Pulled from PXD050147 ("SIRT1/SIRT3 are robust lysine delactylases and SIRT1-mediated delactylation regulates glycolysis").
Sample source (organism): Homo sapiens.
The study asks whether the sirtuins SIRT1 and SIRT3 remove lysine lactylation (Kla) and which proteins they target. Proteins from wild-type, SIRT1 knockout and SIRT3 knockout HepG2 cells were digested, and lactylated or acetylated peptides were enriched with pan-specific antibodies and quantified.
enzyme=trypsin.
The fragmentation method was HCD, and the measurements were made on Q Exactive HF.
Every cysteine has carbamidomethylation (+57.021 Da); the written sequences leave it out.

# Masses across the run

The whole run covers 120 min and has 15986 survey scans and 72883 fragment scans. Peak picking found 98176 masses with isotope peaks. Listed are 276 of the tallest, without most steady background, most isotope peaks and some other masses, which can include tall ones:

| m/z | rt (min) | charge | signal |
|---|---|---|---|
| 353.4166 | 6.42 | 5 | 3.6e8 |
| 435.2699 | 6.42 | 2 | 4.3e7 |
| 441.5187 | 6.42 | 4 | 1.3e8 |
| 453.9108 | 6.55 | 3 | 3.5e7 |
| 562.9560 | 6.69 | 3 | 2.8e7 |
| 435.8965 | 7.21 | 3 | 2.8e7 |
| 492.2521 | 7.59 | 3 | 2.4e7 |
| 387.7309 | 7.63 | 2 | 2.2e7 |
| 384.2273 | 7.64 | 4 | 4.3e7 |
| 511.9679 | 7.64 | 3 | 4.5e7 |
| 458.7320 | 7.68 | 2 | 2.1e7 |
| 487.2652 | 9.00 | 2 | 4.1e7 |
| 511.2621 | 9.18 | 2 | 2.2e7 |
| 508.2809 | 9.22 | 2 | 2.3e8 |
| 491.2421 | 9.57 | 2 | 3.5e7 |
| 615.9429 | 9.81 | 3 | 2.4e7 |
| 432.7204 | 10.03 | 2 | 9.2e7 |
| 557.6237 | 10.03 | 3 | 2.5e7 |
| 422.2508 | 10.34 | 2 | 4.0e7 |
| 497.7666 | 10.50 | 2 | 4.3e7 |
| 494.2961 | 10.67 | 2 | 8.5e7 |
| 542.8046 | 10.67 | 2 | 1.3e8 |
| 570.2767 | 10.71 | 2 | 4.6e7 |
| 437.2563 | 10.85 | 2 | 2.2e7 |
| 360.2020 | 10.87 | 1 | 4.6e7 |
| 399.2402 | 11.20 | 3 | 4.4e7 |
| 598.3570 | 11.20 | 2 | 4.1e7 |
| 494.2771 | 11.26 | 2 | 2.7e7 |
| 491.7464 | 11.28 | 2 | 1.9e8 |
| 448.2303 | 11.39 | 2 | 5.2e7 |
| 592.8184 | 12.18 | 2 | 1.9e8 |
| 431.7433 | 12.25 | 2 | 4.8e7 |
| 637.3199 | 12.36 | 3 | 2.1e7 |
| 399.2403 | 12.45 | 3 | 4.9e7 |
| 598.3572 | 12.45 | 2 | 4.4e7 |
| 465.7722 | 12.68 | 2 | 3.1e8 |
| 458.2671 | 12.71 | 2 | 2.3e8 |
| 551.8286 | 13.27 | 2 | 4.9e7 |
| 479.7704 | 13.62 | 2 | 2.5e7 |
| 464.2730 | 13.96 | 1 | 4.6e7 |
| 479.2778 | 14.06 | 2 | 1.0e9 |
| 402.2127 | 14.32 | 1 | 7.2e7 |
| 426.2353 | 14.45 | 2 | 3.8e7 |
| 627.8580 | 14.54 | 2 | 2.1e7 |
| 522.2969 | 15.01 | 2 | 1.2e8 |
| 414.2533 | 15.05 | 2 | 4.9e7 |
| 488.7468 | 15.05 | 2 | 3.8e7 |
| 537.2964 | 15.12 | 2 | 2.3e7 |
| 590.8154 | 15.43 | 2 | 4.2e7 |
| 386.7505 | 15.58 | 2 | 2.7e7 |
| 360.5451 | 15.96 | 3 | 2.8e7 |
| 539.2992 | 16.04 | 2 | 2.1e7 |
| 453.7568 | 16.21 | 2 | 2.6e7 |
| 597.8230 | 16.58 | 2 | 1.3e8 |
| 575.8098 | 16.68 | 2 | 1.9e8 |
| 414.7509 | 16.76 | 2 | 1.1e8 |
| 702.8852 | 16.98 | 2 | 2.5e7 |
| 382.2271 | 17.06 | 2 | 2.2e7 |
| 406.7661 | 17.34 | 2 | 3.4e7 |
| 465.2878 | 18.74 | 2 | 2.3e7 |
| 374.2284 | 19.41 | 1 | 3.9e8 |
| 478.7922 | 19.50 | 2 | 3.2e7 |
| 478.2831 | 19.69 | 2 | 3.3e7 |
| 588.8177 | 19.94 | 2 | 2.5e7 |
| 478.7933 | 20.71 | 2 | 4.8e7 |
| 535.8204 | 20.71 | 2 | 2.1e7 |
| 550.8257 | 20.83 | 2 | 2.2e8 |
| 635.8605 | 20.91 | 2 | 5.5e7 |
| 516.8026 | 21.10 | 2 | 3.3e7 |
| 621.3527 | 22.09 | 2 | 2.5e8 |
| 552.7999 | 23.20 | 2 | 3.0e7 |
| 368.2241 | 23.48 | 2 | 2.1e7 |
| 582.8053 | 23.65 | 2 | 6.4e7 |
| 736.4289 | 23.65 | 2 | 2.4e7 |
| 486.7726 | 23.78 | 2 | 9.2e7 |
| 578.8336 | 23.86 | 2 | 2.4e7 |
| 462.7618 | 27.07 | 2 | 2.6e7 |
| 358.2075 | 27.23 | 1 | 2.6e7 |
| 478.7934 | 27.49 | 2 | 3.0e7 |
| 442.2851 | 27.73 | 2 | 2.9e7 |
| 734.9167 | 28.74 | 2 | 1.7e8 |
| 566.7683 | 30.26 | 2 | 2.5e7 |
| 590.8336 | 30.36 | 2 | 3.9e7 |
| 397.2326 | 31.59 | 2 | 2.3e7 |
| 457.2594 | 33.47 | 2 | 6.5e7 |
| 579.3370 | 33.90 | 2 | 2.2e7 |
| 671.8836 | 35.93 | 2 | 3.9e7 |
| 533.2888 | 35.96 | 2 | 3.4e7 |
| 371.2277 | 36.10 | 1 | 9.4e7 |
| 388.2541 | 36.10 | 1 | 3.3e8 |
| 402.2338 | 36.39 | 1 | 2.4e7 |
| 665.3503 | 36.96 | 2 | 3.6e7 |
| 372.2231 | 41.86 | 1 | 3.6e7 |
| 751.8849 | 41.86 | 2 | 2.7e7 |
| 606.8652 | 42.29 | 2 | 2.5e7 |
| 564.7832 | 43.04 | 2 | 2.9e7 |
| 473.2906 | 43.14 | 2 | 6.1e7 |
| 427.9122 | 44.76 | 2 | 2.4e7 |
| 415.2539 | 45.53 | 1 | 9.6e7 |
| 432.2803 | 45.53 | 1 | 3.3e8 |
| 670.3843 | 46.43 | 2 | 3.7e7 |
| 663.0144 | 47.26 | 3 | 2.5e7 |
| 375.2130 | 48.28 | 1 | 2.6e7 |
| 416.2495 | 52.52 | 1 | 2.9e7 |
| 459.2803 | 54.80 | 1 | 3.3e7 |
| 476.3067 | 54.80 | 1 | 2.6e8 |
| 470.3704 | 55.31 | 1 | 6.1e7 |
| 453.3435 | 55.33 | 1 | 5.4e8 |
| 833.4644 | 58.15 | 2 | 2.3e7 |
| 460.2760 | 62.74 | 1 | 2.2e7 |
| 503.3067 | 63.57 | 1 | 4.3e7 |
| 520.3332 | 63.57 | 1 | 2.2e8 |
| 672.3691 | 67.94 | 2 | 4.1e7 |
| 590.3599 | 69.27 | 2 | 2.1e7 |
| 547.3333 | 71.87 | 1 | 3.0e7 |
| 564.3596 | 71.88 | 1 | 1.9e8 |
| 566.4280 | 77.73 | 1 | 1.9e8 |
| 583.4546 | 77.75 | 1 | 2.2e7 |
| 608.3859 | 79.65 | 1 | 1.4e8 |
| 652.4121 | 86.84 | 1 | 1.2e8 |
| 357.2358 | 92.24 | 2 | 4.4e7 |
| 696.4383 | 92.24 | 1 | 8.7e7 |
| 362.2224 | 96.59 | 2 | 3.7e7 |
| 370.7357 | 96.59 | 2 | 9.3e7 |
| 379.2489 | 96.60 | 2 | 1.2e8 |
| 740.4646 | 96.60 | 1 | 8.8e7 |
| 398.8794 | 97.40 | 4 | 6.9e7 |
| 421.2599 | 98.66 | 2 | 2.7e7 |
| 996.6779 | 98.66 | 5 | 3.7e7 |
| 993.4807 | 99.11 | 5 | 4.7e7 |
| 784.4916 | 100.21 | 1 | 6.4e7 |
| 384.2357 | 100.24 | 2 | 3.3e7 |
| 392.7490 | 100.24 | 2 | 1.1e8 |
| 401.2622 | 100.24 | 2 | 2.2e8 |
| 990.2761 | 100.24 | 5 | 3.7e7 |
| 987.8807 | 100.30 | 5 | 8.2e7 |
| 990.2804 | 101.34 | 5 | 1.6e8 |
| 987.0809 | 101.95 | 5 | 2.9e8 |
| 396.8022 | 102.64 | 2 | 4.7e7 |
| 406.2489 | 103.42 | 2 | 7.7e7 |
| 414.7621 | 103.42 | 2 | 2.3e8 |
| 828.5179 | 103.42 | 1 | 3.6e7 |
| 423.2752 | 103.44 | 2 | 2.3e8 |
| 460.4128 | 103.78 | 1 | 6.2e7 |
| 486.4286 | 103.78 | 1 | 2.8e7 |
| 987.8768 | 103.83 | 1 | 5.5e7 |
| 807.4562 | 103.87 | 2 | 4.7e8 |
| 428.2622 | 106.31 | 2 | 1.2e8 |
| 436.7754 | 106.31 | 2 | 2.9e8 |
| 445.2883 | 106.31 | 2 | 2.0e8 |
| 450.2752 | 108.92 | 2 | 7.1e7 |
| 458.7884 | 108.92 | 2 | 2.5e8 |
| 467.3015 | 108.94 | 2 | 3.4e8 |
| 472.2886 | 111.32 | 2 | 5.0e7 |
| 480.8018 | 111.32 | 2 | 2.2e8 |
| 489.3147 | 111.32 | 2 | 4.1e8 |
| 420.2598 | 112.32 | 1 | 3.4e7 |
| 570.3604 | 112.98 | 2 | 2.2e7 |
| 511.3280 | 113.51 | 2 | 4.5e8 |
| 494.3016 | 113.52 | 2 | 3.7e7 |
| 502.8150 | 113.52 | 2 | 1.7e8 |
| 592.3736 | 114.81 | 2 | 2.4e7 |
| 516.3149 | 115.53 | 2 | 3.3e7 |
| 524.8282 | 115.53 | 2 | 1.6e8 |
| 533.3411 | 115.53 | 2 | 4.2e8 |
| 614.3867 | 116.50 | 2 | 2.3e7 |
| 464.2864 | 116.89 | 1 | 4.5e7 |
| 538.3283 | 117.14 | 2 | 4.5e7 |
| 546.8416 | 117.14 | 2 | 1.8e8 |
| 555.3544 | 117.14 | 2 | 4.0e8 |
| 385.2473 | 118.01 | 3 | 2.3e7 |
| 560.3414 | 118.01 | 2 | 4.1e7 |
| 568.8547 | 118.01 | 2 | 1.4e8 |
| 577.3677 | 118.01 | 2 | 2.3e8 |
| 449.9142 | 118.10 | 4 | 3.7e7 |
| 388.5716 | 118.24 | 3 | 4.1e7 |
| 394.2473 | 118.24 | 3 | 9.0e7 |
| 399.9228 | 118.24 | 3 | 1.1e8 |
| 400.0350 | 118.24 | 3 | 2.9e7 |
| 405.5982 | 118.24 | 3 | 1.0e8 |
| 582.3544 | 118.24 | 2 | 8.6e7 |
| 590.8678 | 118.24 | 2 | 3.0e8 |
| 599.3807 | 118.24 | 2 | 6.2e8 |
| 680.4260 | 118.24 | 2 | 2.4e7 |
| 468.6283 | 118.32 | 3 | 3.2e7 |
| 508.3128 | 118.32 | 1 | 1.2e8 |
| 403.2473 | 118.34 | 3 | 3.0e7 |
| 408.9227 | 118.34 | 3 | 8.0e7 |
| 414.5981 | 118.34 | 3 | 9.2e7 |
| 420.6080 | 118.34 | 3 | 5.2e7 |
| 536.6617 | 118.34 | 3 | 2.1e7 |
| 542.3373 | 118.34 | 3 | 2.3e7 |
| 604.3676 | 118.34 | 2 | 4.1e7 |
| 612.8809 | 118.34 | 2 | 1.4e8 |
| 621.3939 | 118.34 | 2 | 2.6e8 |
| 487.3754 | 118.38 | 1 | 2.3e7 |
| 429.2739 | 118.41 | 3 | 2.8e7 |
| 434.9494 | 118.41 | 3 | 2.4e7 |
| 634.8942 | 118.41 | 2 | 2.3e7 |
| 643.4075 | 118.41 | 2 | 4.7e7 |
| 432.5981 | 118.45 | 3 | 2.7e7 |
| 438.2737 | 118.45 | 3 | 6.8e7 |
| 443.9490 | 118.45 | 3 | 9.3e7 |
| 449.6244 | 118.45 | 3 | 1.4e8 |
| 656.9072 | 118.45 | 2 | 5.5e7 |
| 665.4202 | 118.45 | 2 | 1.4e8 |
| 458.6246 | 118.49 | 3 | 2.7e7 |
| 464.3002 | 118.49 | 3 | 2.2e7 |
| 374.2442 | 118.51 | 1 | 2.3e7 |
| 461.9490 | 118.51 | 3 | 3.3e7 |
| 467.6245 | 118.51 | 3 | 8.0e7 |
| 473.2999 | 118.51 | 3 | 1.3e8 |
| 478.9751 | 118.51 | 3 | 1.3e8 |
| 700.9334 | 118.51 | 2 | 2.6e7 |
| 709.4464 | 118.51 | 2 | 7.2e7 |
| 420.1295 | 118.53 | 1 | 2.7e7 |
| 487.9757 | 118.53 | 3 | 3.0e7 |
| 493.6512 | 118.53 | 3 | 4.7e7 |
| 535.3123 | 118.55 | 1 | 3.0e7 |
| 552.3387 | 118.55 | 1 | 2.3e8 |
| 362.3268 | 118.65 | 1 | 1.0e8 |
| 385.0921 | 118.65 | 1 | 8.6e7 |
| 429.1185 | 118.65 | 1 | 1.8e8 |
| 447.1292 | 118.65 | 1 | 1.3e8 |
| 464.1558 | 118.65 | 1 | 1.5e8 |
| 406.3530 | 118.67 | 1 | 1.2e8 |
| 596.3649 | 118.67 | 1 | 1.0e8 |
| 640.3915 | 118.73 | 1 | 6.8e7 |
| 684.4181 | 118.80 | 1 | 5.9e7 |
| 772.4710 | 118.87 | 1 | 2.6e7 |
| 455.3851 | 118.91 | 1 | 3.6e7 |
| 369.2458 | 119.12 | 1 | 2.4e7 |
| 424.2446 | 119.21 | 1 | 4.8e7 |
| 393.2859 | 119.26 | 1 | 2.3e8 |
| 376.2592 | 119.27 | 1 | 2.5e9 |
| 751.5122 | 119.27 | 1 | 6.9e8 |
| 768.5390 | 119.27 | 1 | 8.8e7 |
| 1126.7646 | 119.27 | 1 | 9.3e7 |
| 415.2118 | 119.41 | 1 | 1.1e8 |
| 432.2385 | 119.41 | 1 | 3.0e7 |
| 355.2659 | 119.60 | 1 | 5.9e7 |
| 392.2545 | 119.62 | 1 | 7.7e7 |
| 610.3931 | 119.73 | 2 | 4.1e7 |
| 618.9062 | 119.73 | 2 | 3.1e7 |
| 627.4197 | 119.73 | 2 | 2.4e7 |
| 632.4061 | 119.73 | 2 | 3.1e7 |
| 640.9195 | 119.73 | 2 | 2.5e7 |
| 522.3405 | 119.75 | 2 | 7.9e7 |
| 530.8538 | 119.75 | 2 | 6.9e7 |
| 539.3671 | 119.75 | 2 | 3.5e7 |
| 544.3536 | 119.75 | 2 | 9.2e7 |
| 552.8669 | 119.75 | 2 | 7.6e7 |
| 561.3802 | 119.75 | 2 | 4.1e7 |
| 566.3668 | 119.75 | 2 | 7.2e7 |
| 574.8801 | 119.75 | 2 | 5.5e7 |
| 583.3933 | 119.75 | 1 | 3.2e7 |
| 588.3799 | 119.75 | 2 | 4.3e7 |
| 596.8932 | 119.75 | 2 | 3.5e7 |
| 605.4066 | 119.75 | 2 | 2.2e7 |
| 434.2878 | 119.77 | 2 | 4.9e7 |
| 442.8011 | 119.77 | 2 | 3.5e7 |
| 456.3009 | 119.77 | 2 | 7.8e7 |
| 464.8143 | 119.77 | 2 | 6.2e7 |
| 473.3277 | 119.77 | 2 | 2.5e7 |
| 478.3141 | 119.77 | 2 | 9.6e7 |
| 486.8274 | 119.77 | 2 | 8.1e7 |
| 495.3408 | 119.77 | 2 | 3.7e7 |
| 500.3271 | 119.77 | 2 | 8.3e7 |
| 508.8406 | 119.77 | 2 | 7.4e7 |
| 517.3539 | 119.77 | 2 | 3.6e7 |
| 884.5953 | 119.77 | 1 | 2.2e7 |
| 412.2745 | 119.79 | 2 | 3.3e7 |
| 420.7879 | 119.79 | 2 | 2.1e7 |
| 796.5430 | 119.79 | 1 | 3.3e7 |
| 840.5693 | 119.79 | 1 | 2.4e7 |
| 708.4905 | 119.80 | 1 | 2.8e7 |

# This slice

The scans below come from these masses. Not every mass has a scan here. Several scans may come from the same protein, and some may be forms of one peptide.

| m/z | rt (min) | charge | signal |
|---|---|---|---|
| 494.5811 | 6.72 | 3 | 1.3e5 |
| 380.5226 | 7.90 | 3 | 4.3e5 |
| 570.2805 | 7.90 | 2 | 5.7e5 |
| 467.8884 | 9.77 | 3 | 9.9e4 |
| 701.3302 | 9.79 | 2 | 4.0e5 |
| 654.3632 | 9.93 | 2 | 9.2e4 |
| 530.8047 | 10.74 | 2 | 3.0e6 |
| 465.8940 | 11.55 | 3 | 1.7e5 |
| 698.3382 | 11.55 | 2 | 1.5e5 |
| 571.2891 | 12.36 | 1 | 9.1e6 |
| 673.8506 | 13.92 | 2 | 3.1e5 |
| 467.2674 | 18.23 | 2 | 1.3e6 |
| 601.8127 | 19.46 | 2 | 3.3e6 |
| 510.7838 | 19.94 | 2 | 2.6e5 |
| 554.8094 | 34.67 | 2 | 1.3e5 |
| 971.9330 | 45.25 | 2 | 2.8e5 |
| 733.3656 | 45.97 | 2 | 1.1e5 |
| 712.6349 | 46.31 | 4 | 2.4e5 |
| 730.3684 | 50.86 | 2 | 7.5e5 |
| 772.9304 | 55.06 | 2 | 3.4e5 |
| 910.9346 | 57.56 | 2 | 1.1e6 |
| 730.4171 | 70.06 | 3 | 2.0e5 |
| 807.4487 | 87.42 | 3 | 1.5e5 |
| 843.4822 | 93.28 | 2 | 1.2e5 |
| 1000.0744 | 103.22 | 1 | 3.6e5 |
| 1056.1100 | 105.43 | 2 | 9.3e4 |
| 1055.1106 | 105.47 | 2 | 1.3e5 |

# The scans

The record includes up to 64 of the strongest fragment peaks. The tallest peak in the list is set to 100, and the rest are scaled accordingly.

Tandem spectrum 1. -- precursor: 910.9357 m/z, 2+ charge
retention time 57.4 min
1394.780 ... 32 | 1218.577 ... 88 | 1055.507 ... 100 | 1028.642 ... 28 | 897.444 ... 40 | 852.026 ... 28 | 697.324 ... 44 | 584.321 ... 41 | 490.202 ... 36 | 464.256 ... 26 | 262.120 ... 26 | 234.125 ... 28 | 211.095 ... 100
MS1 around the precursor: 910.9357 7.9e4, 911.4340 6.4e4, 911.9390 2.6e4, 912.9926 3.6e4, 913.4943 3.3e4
Putative peptide: NFNNLYGTK[Lactyl]GNYTSR (0.40) / none of these (0.60)
Source protein: Tripartite motif-containing protein 29 (TRIM29, Q14134), if the peptide is right
Explained peaks: a2 (234.125), b2 (262.120), b4 (490.202), y6 (697.324), y7 (897.444), y9 (1055.507), y10 (1218.577)

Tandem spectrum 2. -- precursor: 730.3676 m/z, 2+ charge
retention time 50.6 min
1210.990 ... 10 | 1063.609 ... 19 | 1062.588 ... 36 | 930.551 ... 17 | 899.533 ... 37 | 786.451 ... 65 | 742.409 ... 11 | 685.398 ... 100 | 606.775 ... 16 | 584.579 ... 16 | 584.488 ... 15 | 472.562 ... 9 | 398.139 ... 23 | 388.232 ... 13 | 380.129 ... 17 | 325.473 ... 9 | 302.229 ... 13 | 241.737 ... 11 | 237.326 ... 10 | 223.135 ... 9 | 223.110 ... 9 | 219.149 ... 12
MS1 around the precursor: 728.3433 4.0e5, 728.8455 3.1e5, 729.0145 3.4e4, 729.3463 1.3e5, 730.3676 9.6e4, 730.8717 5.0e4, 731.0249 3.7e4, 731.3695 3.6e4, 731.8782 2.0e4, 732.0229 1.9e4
Putative peptide: YSM[Oxidation]YLTPK[Lactyl]GGVR (0.40) / none of these (0.60)
Source protein: Tripartite motif-containing protein 29 (TRIM29, Q14134), if the peptide is right
Explained peaks: a2 (223.110), b3-H2O (380.129), y4 (388.232), b3 (398.139), y6 (685.398), y7 (786.451), y8 (899.533), y9 (1062.588)

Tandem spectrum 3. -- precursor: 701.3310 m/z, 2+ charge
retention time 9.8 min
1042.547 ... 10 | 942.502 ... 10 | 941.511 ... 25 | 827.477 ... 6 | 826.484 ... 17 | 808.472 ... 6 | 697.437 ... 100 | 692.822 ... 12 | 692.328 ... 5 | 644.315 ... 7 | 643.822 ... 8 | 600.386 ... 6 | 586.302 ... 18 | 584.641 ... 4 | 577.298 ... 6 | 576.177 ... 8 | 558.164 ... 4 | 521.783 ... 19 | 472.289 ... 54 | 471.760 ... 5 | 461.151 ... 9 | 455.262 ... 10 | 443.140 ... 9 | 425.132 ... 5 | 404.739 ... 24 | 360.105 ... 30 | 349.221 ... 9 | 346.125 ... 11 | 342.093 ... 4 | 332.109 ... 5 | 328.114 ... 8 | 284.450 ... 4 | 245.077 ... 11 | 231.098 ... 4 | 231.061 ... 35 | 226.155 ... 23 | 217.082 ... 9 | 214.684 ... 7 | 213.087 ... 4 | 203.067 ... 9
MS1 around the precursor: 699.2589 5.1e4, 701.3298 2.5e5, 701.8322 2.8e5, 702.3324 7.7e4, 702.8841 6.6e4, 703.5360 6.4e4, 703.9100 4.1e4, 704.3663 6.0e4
Putative peptide: DDETDEPKPK[Lactyl]R (0.90)
Source protein: Cell division cycle and apoptosis regulator protein 1 (CCAR1, Q8IX12)
Explained peaks: a2 (203.067), int(ET-H2O) (213.087), int(TD) (217.082), int(PK) (226.155), b2 (231.061), int(ET) (231.098), int(DE) (245.077), int(DET-H2O) (328.114), a3 (332.109), b3-H2O (342.093), int(DET) (346.125), y5++ (349.221), b3 (360.105), y6-H2O++ (404.739), b4-H2O (443.140), y3-NH3 (455.262), b4 (461.151), y3 (472.289), y8++ (521.783), b5-H2O (558.164), b5 (576.177), y9-H2O++ (577.298), y9++ (586.302), y4 (600.386), y10++ (643.822), parent-H2O++ (692.328), parent-NH3++ (692.822), y5 (697.437), y6-H2O (808.472), y6 (826.484), y7 (941.511), y8 (1042.547)

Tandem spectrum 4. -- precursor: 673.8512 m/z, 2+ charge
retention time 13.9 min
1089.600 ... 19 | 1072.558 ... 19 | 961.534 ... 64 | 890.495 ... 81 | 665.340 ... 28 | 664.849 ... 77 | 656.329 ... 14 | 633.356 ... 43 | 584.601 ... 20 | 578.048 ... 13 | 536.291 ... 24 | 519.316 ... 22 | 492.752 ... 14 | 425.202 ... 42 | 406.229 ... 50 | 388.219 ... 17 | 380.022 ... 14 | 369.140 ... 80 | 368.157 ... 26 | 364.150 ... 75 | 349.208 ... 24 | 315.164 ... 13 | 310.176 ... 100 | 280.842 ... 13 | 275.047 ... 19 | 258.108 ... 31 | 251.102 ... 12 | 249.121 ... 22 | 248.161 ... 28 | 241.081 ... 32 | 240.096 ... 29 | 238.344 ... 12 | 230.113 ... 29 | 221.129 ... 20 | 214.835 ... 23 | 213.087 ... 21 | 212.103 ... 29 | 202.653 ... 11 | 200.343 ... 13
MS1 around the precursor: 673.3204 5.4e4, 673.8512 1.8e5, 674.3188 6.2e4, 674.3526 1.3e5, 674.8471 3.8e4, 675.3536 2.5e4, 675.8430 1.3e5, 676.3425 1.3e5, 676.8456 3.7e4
Putative peptide: QEQAGK[Lactyl]NLGTTK (0.75) / none of these (0.25)
Source protein: Adenylosuccinate synthetase isozyme 2 (ADSS2, P30520), if the peptide is right
Explained peaks: a2 (230.113), b2-H2O (240.096), b2-NH3 (241.081), y2 (248.161), b2 (258.108), int(K[Lactyl]N) (315.164), y3 (349.208), b3-H2O (368.157), b3-NH3 (369.140), y4-H2O (388.219), y4 (406.229), y5 (519.316), y10-H2O++ (536.291), y6 (633.356), parent-H2O++ (664.849), parent-NH3++ (665.340), y8 (890.495), y9 (961.534), y10-NH3 (1072.558), y10 (1089.600)

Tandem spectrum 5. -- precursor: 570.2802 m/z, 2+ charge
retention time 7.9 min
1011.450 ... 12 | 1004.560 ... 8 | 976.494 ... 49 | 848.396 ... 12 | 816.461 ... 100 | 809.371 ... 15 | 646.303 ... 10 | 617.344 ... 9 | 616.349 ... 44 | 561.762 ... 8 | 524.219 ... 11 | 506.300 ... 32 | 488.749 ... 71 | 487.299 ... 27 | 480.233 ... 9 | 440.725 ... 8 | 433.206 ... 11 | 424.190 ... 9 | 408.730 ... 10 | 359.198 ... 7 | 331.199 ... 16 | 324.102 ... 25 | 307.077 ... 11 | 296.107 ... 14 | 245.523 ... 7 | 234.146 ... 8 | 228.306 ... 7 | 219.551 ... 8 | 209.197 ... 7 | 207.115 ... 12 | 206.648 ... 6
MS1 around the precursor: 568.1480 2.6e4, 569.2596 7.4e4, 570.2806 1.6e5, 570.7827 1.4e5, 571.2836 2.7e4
Putative peptide: YCK[Lactyl]ERPSK (0.90)
Source protein: Cell division cycle and apoptosis regulator protein 1 (CCAR1, Q8IX12)
Explained peaks: y2 (234.146), a2 (296.107), b2 (324.102), y3 (331.199), y6++ (408.730), y7-NH3++ (480.233), y4 (487.299), y7++ (488.749), b3 (524.219), parent-NH3++ (561.762), y5 (616.349), int(CK[Lactyl]ER) (646.303), b5 (809.371), y6 (816.461), y7 (976.494)

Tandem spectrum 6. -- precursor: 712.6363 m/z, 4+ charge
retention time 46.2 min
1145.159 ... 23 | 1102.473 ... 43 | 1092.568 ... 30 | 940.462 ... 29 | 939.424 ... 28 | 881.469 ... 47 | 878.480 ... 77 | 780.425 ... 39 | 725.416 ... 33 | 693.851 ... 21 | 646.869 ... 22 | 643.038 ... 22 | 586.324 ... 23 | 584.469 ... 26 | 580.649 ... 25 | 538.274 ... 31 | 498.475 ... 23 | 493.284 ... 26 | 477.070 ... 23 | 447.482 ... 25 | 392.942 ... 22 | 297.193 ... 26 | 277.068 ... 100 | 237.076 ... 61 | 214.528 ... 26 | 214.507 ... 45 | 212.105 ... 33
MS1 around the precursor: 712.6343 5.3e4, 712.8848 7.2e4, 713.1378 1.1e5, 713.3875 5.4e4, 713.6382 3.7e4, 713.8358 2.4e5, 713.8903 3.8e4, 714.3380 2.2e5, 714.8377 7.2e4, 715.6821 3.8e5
Putative peptide: LGIKPESVQPHRPTTNPNTSK[Lactyl]FAQK (0.40) / none of these (0.60)
Source protein: Cysteine and glycine-rich protein 2 (CSRP2, Q16527), if the peptide is right
Explained peaks: y4 (493.284), y9-NH3++ (538.274), b7 (725.416), y6 (780.425), b16++ (878.480), y7 (881.469), y9 (1092.568)

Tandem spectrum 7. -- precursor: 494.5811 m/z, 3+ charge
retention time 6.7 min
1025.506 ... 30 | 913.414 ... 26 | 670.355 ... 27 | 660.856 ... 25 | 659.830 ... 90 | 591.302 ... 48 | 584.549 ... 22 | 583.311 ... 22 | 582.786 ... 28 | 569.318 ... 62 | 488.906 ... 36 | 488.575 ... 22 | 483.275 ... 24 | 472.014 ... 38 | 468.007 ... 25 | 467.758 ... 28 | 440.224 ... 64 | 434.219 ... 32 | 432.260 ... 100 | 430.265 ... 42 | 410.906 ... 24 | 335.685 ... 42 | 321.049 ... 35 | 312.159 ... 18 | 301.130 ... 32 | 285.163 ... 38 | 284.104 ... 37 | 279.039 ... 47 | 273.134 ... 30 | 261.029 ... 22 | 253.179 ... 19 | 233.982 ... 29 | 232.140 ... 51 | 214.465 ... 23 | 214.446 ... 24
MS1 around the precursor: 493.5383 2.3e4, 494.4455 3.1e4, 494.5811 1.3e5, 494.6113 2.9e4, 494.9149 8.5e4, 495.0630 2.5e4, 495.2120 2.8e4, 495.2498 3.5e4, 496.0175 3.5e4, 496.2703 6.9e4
Putative peptide: YHRPEETHK[Lactyl]GR (0.90)
Source protein: Cell division cycle and apoptosis regulator protein 1 (CCAR1, Q8IX12)
Explained peaks: y2 (232.140), a2 (273.134), y4++ (285.163), b2 (301.130), y5++ (335.685), y3 (432.260), y10+++ (440.224), parent-H2O+++ (488.575), parent-NH3+++ (488.906), y4 (569.318), y9-NH3++ (582.786), y9++ (591.302), y10++ (659.830), y5 (670.355), b7 (913.414), y8 (1025.506)

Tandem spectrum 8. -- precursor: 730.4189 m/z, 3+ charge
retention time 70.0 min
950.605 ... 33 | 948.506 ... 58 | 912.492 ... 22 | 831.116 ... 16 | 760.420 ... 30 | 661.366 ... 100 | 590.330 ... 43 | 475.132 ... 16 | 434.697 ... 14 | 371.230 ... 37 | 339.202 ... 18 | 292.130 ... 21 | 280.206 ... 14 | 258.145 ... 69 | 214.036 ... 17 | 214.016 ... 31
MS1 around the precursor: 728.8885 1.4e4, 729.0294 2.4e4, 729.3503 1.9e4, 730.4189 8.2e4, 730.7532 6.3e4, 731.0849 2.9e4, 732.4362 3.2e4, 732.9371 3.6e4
Putative peptide: GK[Lactyl]IIKPLQYQSTVASGTVAR (0.40) / none of these (0.60)
Source protein: Nucleolar GTP-binding protein 2 (GNL2, Q13823), if the peptide is right
Explained peaks: b2 (258.145), int(QY) (292.130), int(PLQ) (339.202), b3 (371.230), y6 (590.330), y7 (661.366), y8 (760.420), y10 (948.506), b8 (950.605)

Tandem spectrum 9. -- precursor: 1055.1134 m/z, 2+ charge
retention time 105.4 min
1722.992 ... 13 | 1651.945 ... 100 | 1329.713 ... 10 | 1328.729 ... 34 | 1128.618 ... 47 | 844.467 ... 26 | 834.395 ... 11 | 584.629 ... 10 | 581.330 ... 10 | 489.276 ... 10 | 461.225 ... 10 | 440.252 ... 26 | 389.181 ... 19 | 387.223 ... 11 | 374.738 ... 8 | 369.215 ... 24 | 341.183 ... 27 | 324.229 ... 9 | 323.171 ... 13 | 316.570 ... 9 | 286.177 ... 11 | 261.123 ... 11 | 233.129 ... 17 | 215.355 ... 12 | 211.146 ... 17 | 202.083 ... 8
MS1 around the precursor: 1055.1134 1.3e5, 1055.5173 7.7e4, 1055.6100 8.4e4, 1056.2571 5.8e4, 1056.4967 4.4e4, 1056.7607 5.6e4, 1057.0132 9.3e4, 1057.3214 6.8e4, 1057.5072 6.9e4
Putative peptide: SVVTAPIIK[Lactyl]GNLGANLSGLGR (0.40) / none of these (0.60)
Source protein: Nuclear factor related to kappa-B-binding protein (NFRKB, Q6P4R8), if the peptide is right
Explained peaks: int(PI) (211.146), b3 (286.177), int(PII) (324.229), b4-H2O (369.215), b4 (387.223), b5-H2O (440.252), y5 (489.276), y9 (844.467), y12 (1128.618), y13 (1328.729), y16 (1651.945), y17 (1722.992)

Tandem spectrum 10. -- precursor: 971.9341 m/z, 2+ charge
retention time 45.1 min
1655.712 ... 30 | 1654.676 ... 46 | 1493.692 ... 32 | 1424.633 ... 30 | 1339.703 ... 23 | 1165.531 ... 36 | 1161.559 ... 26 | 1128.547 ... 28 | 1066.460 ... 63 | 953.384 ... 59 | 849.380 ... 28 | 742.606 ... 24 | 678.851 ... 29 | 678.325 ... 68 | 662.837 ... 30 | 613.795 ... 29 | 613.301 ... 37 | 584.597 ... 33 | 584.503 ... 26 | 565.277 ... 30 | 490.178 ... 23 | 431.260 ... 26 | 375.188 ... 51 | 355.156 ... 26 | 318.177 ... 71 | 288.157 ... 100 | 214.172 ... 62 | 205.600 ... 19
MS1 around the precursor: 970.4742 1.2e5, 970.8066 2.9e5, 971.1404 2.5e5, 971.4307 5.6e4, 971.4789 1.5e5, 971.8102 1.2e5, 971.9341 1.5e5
Putative peptide: SK[Lactyl]SGSEEVLCDSCIGNK at M+1 (0.90)
Source protein: Tripartite motif-containing protein 29 (TRIM29, Q14134)
Explained peaks: b2 (288.157), y3 (318.177), b3 (375.188), y4 (431.260), y6 (678.325), y8 (953.384), y9 (1066.460), y10 (1165.531), y15 (1654.676)

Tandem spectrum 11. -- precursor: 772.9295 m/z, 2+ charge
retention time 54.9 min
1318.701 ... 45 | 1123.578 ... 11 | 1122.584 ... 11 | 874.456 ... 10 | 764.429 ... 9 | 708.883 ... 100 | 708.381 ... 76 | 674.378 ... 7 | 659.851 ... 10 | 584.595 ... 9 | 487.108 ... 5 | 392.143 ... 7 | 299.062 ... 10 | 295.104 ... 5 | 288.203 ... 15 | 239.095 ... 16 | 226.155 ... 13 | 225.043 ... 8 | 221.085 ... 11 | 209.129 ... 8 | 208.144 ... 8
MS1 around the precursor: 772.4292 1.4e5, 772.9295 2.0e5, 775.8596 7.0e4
Putative peptide: KPPVTFAEK[Lactyl]GELR at M+1 (0.90)
Source protein: Tripartite motif-containing protein 29 (TRIM29, Q14134)
Explained peaks: b2-H2O (208.144), b2-NH3 (209.129), b2 (226.155), y2 (288.203), y11++ (659.851), y5 (674.378), y12++ (708.381), y12++ 13C (708.883), y7 (874.456), y9 (1122.584), y9 13C (1123.578), y11 (1318.701)

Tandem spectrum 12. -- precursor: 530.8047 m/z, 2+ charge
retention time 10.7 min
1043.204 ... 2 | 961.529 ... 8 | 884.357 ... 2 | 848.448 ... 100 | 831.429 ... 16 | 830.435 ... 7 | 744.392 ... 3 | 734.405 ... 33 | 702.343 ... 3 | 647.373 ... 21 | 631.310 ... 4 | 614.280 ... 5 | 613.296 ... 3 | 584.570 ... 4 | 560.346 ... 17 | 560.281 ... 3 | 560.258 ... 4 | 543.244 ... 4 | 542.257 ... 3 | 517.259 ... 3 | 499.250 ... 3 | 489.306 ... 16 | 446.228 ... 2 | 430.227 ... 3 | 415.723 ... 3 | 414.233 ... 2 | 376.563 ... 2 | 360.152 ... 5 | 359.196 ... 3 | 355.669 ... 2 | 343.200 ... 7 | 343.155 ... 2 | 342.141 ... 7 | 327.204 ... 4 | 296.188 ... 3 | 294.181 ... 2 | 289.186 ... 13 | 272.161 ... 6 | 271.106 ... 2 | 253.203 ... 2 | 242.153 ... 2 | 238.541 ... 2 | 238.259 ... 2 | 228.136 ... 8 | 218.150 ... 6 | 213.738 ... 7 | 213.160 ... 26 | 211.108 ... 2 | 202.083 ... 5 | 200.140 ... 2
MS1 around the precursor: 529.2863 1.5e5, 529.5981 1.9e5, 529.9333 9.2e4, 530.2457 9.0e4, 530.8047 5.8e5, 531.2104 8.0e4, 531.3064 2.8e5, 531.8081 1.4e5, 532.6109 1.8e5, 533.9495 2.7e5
Putative peptide: VINSSAK[Lactyl]AAK (0.90)
Source protein: GA-binding protein alpha chain (GABPA, Q06546)
Explained peaks: y2-H2O (200.140), int(NS) (202.083), b2 (213.160), y2 (218.150), int(IN) (228.136), y3-NH3 (272.161), y3 (289.186), b3 (327.204), int(AK[Lactyl]A) (343.200), y7-NH3++ (359.196), int(NSSA) (360.152), b4 (414.233), y8-H2O++ (415.723), int(SSAK[Lactyl]) (446.228), y4 (489.306), y5 (560.346), y6 (647.373), y7 (734.405), y8-H2O (830.435), y8-NH3 (831.429), y8 (848.448), y9 (961.529)

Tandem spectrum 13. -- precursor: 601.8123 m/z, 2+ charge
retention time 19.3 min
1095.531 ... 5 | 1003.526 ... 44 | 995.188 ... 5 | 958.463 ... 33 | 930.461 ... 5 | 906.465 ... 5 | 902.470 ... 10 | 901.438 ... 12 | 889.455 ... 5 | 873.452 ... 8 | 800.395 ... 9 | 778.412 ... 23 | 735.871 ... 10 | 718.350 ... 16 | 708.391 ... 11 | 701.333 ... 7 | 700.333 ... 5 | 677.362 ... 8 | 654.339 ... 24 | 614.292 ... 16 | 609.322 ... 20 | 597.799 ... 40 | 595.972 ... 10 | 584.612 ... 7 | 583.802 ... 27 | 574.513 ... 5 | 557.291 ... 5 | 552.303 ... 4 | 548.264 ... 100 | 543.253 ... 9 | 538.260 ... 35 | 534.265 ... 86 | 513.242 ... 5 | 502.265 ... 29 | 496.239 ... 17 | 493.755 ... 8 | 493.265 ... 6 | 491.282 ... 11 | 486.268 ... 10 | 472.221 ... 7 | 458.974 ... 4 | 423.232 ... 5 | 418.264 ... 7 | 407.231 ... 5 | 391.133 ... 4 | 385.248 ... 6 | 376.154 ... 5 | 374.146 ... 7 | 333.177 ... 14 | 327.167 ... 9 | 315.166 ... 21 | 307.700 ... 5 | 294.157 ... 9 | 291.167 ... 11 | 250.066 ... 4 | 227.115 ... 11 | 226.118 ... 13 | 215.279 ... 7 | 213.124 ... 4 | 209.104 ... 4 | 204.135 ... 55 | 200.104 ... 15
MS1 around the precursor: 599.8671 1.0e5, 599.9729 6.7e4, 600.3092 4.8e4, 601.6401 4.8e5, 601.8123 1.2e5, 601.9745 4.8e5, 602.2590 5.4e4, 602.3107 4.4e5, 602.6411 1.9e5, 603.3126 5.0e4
Putative peptide: AQPQTWK[Lactyl]SGK (0.75) / none of these (0.25)
Source protein: Tripartite motif-containing protein 29 (TRIM29, Q14134), if the peptide is right
Explained peaks: b2 (200.104), y2 (204.135), y3 (291.167), int(PQT) (327.167), y4 (491.282), y8-H2O++ (493.265), y8-NH3++ (493.755), y8++ (502.265), y9-H2O++ (557.291), y5 (677.362), y6 (778.412), int(PQTWK[Lactyl]S) (800.395), y7-NH3 (889.455), y7 (906.465), y8 (1003.526)

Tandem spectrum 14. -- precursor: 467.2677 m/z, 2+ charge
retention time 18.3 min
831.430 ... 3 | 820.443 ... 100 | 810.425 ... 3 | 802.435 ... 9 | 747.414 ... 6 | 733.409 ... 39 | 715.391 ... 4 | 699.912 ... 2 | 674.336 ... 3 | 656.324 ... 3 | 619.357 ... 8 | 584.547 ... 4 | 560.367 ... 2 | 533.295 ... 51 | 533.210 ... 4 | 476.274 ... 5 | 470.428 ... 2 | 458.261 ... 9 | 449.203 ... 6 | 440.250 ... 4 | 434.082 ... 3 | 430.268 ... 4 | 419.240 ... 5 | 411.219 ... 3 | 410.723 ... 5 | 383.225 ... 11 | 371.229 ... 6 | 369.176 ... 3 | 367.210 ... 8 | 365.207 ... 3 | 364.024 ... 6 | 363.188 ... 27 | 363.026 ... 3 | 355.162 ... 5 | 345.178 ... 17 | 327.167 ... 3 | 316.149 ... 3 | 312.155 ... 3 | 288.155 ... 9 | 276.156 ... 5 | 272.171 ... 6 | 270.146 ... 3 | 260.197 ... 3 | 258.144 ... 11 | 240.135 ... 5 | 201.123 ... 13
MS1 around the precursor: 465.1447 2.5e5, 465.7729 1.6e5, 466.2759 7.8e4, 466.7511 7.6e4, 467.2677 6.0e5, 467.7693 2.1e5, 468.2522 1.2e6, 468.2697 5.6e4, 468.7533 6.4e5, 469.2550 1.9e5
Putative peptide: ISK[Lactyl]GLSEK (0.90)
Source protein: Nucleolar GTP-binding protein 2 (GNL2, Q13823)
Explained peaks: b2 (201.123), y2-H2O (258.144), int(SK[Lactyl]-H2O) (270.146), y2 (276.156), int(SK[Lactyl]) (288.155), y3-H2O (345.178), y3 (363.188), y6++ (367.210), int(K[Lactyl]GL) (371.229), b3-H2O (383.225), y7++ (410.723), a4 (430.268), b4-H2O (440.250), b4 (458.261), y4 (476.274), y5 (533.295), y6-H2O (715.391), y6 (733.409), y7-H2O (802.435), y7 (820.443)

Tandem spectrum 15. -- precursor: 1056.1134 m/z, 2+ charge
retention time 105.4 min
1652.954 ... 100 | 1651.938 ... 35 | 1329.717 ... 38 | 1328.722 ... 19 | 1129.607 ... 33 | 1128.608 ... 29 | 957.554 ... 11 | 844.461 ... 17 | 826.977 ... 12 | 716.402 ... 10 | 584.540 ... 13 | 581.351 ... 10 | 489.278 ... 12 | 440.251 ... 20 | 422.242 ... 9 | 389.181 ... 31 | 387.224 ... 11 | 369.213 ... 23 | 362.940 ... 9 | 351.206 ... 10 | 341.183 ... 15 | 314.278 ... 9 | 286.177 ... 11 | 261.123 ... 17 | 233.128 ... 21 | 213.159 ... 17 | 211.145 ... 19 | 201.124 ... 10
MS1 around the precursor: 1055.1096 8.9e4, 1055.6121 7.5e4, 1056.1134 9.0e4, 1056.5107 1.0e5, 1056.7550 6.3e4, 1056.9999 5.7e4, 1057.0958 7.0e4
Putative peptide: SVVTAPIIK[Lactyl]GNLGANLSGLGR at M+2 (0.40) / none of these (0.60)
Source protein: Nuclear factor related to kappa-B-binding protein (NFRKB, Q6P4R8), if the peptide is right
Explained peaks: b3 (286.177), b4-H2O (369.213), b4 (387.224), b5-H2O (440.251), y5 (489.278), y7 (716.402), y9 (844.461), y10 (957.554), y12 (1128.608), y12 13C (1129.607), y13 (1328.722), y13 13C (1329.717), y16 (1651.938), y16 13C (1652.954)

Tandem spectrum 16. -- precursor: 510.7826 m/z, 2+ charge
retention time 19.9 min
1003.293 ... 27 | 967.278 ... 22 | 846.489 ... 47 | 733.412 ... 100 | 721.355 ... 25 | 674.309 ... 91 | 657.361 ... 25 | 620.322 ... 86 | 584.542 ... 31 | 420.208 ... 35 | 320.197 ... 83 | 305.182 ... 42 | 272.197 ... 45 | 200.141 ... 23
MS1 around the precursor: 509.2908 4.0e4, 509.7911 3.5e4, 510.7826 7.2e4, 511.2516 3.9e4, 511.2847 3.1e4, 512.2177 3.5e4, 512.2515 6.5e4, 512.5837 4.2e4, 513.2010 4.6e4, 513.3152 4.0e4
Putative peptide: SSIIK[Lactyl]DGTK (0.90)
Source protein: Inactive phospholipase C-like protein 2 (PLCL2, Q9UPR0)
Explained peaks: y3 (305.182), y4 (420.208), y5 (620.322), y6 (733.412), y7 (846.489)

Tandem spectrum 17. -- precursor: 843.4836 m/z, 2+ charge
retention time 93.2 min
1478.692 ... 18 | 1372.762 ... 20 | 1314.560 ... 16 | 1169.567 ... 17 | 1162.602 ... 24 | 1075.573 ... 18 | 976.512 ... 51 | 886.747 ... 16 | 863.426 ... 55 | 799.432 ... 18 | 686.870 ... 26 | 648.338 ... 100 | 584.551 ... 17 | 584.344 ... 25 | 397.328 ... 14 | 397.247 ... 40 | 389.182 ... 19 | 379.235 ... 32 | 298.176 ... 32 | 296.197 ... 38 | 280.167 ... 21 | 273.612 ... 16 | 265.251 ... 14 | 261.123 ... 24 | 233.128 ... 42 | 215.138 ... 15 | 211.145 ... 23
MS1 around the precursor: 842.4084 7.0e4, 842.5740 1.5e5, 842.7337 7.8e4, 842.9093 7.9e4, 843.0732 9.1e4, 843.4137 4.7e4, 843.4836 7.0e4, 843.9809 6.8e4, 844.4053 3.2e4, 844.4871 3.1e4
Putative peptide: ITVPLSVISQPM[Oxidation]K[Lactyl]GK (0.65) / ITVPLSVISQPM[Oxidation]KGK[Lactyl] (0.05) / none of these (0.30)
These differ only in where the modification sits.
Source protein: Nuclear factor related to kappa-B-binding protein (NFRKB, Q6P4R8), if the peptide is right
Explained peaks (best match): int(PL) (211.145), b2 (215.138), int(TVP-H2O) (280.167), b3-H2O (296.197), int(TVP) (298.176), int(VPLS) (397.247), y5 (648.338), y12++ (686.870), y7-CH4SO (799.432), y7 (863.426), y8 (976.512), y9 (1075.573), y10 (1162.602), y12 (1372.762)

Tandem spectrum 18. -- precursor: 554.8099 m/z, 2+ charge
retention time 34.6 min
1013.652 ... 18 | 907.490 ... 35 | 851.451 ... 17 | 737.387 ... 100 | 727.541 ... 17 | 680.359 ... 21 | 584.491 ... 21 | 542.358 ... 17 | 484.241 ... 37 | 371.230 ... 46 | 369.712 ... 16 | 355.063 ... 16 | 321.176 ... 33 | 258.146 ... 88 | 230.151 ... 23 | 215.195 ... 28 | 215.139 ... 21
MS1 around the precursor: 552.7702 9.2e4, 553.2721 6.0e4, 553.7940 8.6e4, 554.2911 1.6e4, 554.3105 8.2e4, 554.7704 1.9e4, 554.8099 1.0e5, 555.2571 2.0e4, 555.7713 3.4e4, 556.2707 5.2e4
Putative peptide: K[Lactyl]GIGPVYSSK at M+1 (0.90)
Source protein: Adenylosuccinate synthetase isozyme 2 (ADSS2, P30520)
Explained peaks: a2 (230.151), b2 (258.146), y3 (321.176), b3 (371.230), y4 (484.241), y6 (680.359), y7 (737.387), y9 (907.490)

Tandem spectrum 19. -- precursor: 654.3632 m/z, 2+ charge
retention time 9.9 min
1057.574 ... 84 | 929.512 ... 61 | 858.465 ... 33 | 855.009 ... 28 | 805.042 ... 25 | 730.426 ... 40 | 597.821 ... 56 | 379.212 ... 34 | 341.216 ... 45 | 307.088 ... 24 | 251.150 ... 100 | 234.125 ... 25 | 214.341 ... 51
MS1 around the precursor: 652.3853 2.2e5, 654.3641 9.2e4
Putative peptide: IHQAQAAAAK[Lactyl]AR (0.35) / none of these (0.65)
Source protein: Nuclear factor related to kappa-B-binding protein (NFRKB, Q6P4R8), if the peptide is right
Explained peaks: b2 (251.150), b3 (379.212), y11++ (597.821), y7 (730.426), y8 (858.465), y9 (929.512), y10 (1057.574)

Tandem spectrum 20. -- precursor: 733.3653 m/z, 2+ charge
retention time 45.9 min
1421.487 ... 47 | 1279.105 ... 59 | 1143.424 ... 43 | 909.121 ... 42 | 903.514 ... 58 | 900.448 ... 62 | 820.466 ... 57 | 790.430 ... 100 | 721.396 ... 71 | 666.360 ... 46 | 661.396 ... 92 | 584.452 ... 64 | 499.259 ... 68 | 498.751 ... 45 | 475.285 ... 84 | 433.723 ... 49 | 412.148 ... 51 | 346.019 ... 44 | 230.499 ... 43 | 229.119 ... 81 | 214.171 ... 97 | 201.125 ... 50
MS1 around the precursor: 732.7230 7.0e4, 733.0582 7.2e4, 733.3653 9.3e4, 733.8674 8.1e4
Putative peptide: LDSSCLESVK[Lactyl]QK (0.35) / none of these (0.65)
Source protein: Denticleless protein homolog (DTL, Q9NZJ0), if the peptide is right
Explained peaks: a2 (201.125), b2 (229.119), y3 (475.285), y5 (661.396), y6 (790.430), y7 (903.514)

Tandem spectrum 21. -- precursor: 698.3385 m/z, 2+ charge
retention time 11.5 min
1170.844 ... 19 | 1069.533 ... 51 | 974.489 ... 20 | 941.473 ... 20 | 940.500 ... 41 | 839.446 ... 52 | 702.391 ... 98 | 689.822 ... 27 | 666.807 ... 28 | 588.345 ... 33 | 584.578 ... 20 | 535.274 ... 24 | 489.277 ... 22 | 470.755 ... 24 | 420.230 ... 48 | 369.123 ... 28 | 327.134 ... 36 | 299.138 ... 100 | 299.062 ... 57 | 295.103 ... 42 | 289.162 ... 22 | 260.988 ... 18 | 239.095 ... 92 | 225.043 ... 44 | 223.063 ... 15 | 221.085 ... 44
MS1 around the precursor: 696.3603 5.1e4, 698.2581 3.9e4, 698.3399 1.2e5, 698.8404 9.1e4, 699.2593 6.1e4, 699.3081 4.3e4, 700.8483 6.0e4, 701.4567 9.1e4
Putative peptide: YYETHNVK[Lactyl]NR (0.90)
Source protein: Nucleolar GTP-binding protein 2 (GNL2, Q13823)
Explained peaks: y2 (289.162), a2 (299.138), b2 (327.134), y6++ (420.230), y7++ (470.755), y3 (489.277), y8++ (535.274), y4 (588.345), parent-NH3++ (689.822), y5 (702.391), y6 (839.446), y7 (940.500), y8 (1069.533)

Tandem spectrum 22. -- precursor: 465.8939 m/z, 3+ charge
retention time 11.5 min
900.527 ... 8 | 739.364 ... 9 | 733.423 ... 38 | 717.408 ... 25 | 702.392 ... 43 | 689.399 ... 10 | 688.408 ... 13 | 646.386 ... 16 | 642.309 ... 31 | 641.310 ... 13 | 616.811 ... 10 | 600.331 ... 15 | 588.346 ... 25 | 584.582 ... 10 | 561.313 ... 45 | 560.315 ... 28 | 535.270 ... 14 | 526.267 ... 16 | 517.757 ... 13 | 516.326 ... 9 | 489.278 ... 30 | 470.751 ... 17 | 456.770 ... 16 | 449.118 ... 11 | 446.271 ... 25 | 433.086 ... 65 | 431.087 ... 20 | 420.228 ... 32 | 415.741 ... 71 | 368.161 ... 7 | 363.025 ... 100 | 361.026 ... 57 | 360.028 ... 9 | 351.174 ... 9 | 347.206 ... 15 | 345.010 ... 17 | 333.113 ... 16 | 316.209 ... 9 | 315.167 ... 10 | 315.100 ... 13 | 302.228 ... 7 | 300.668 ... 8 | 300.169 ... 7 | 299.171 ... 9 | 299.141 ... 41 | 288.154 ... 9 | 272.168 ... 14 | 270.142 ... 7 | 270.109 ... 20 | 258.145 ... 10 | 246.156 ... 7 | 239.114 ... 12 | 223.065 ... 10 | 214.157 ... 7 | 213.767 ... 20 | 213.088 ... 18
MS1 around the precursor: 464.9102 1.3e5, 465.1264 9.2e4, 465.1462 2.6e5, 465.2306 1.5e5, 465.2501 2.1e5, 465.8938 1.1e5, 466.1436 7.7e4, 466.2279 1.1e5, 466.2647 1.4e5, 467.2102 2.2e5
The same neutral mass as scan 21, in a different charge state and at about the same time. The peaks in common include that scan's y3, y4, y5, y6++, y7++ and y8++.
Putative peptide: YYETHNVK[Lactyl]NR (0.85) / none of these (0.15)
Source protein: Nucleolar GTP-binding protein 2 (GNL2, Q13823)
Explained peaks: a2 (299.141), y6++ (420.228), y7++ (470.751), y3 (489.278), y8-H2O++ (526.267), y8++ (535.270), y4 (588.346), y5 (702.392)

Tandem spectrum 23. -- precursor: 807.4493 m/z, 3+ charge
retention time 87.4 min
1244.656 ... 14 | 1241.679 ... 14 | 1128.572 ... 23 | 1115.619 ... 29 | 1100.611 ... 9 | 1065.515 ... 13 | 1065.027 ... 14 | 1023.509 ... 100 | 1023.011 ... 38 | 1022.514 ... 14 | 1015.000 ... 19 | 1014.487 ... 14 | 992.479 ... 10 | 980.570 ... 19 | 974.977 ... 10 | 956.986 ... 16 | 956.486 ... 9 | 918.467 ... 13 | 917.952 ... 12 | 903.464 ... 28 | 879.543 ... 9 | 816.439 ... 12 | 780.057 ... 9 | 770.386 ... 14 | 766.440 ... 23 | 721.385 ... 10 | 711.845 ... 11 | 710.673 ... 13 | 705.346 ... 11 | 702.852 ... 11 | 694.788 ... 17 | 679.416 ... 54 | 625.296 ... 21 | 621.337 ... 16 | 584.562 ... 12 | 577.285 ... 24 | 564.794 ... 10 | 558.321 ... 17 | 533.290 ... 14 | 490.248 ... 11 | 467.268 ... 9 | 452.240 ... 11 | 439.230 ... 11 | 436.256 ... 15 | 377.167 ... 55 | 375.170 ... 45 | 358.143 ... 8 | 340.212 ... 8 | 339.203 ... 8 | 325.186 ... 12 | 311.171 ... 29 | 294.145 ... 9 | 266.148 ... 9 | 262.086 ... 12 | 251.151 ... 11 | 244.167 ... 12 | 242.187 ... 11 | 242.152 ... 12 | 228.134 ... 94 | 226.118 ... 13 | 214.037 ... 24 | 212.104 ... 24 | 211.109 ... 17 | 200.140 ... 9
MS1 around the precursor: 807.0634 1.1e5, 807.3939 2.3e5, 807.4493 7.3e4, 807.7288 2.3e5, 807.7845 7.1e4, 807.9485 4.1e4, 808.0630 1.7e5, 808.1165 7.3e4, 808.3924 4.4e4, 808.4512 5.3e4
Putative peptide: SRPK[Lactyl]FQSPQIQATISPPLQPK (0.40) / none of these (0.60)
Source protein: ATP-dependent RNA helicase DHX29 (DHX29, Q7Z478), if the peptide is right
Explained peaks: y2 (244.167), y6++ (340.212), b7++ (452.240), b9++ (564.794), b10++ (621.337), y6 (679.416), y7 (766.440), b6 (816.439), y8 (879.543), b7 (903.464), y9 (980.570), b9 (1128.572), b10 (1241.679)

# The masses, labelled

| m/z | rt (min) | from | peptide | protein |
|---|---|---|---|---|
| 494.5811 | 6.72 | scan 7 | YHRPEETHK[Lactyl]GR | CCAR1 |
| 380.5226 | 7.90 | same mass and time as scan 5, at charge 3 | YCK[Lactyl]ERPSK | CCAR1 |
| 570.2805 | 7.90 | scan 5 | YCK[Lactyl]ERPSK | CCAR1 |
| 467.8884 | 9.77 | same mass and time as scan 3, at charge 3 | DDETDEPKPK[Lactyl]R | CCAR1 |
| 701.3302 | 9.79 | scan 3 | DDETDEPKPK[Lactyl]R | CCAR1 |
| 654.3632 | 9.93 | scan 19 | IHQAQAAAAK[Lactyl]AR (only a guess) | NFRKB, if the peptide is right |
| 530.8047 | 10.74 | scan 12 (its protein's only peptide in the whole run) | VINSSAK[Lactyl]AAK | GABPA (rests on one peptide) |
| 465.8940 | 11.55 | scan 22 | YYETHNVK[Lactyl]NR | GNL2 |
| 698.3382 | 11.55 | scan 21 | YYETHNVK[Lactyl]NR | GNL2 |
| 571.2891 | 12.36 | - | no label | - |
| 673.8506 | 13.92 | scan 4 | QEQAGK[Lactyl]NLGTTK (uncertain) | ADSS2, if the peptide is right |
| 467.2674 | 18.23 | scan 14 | ISK[Lactyl]GLSEK | GNL2 |
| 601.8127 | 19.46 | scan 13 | AQPQTWK[Lactyl]SGK (uncertain) | TRIM29, if the peptide is right |
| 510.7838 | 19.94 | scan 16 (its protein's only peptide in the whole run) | SSIIK[Lactyl]DGTK | PLCL2 (rests on one peptide) |
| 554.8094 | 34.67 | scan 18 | K[Lactyl]GIGPVYSSK at M+1 | ADSS2 |
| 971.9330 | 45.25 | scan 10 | SK[Lactyl]SGSEEVLCDSCIGNK at M+1 | TRIM29 |
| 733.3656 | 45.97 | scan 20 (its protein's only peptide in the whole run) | LDSSCLESVK[Lactyl]QK (only a guess) | DTL, if the peptide is right (rests on one peptide) |
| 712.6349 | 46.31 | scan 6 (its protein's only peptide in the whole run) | LGIKPESVQPHRPTTNPNTSK[Lactyl]FAQK (only a guess) | CSRP2, if the peptide is right (rests on one peptide) |
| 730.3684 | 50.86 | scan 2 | YSM[Oxidation]YLTPK[Lactyl]GGVR (only a guess) | TRIM29, if the peptide is right |
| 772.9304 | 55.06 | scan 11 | KPPVTFAEK[Lactyl]GELR at M+1 | TRIM29 |
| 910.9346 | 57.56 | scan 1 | NFNNLYGTK[Lactyl]GNYTSR (only a guess) | TRIM29, if the peptide is right |
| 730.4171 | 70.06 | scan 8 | GK[Lactyl]IIKPLQYQSTVASGTVAR (only a guess) | GNL2, if the peptide is right |
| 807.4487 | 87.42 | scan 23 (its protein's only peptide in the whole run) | SRPK[Lactyl]FQSPQIQATISPPLQPK (only a guess) | DHX29, if the peptide is right (rests on one peptide) |
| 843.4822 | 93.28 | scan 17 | ITVPLSVISQPM[Oxidation]K[Lactyl]GK (uncertain) | NFRKB, if the peptide is right |
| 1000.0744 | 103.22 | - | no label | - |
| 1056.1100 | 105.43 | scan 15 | SVVTAPIIK[Lactyl]GNLGANLSGLGR at M+2 (only a guess) | NFRKB, if the peptide is right |
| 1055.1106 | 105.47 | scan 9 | SVVTAPIIK[Lactyl]GNLGANLSGLGR (only a guess) | NFRKB, if the peptide is right |

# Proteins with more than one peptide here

- Scans 3, 5 and 7: 3 peptides of Cell division cycle and apoptosis regulator protein 1 (CCAR1, Q8IX12). These scans cover residues 550-560, 819-829 and 902-909 of its 1150 residues.
- Scans 10 and 11: 2 peptides of Tripartite motif-containing protein 29 (TRIM29, Q14134). These scans cover residues 116-128 and 164-180 of its 588 residues. Scans 1, 2 and 13 may belong here too.
- Scans 14, 21 and 22: 2 peptides of Nucleolar GTP-binding protein 2 (GNL2, Q13823). These scans cover residues 624-631 and 698-707 of its 731 residues. Scan 8 may belong here too.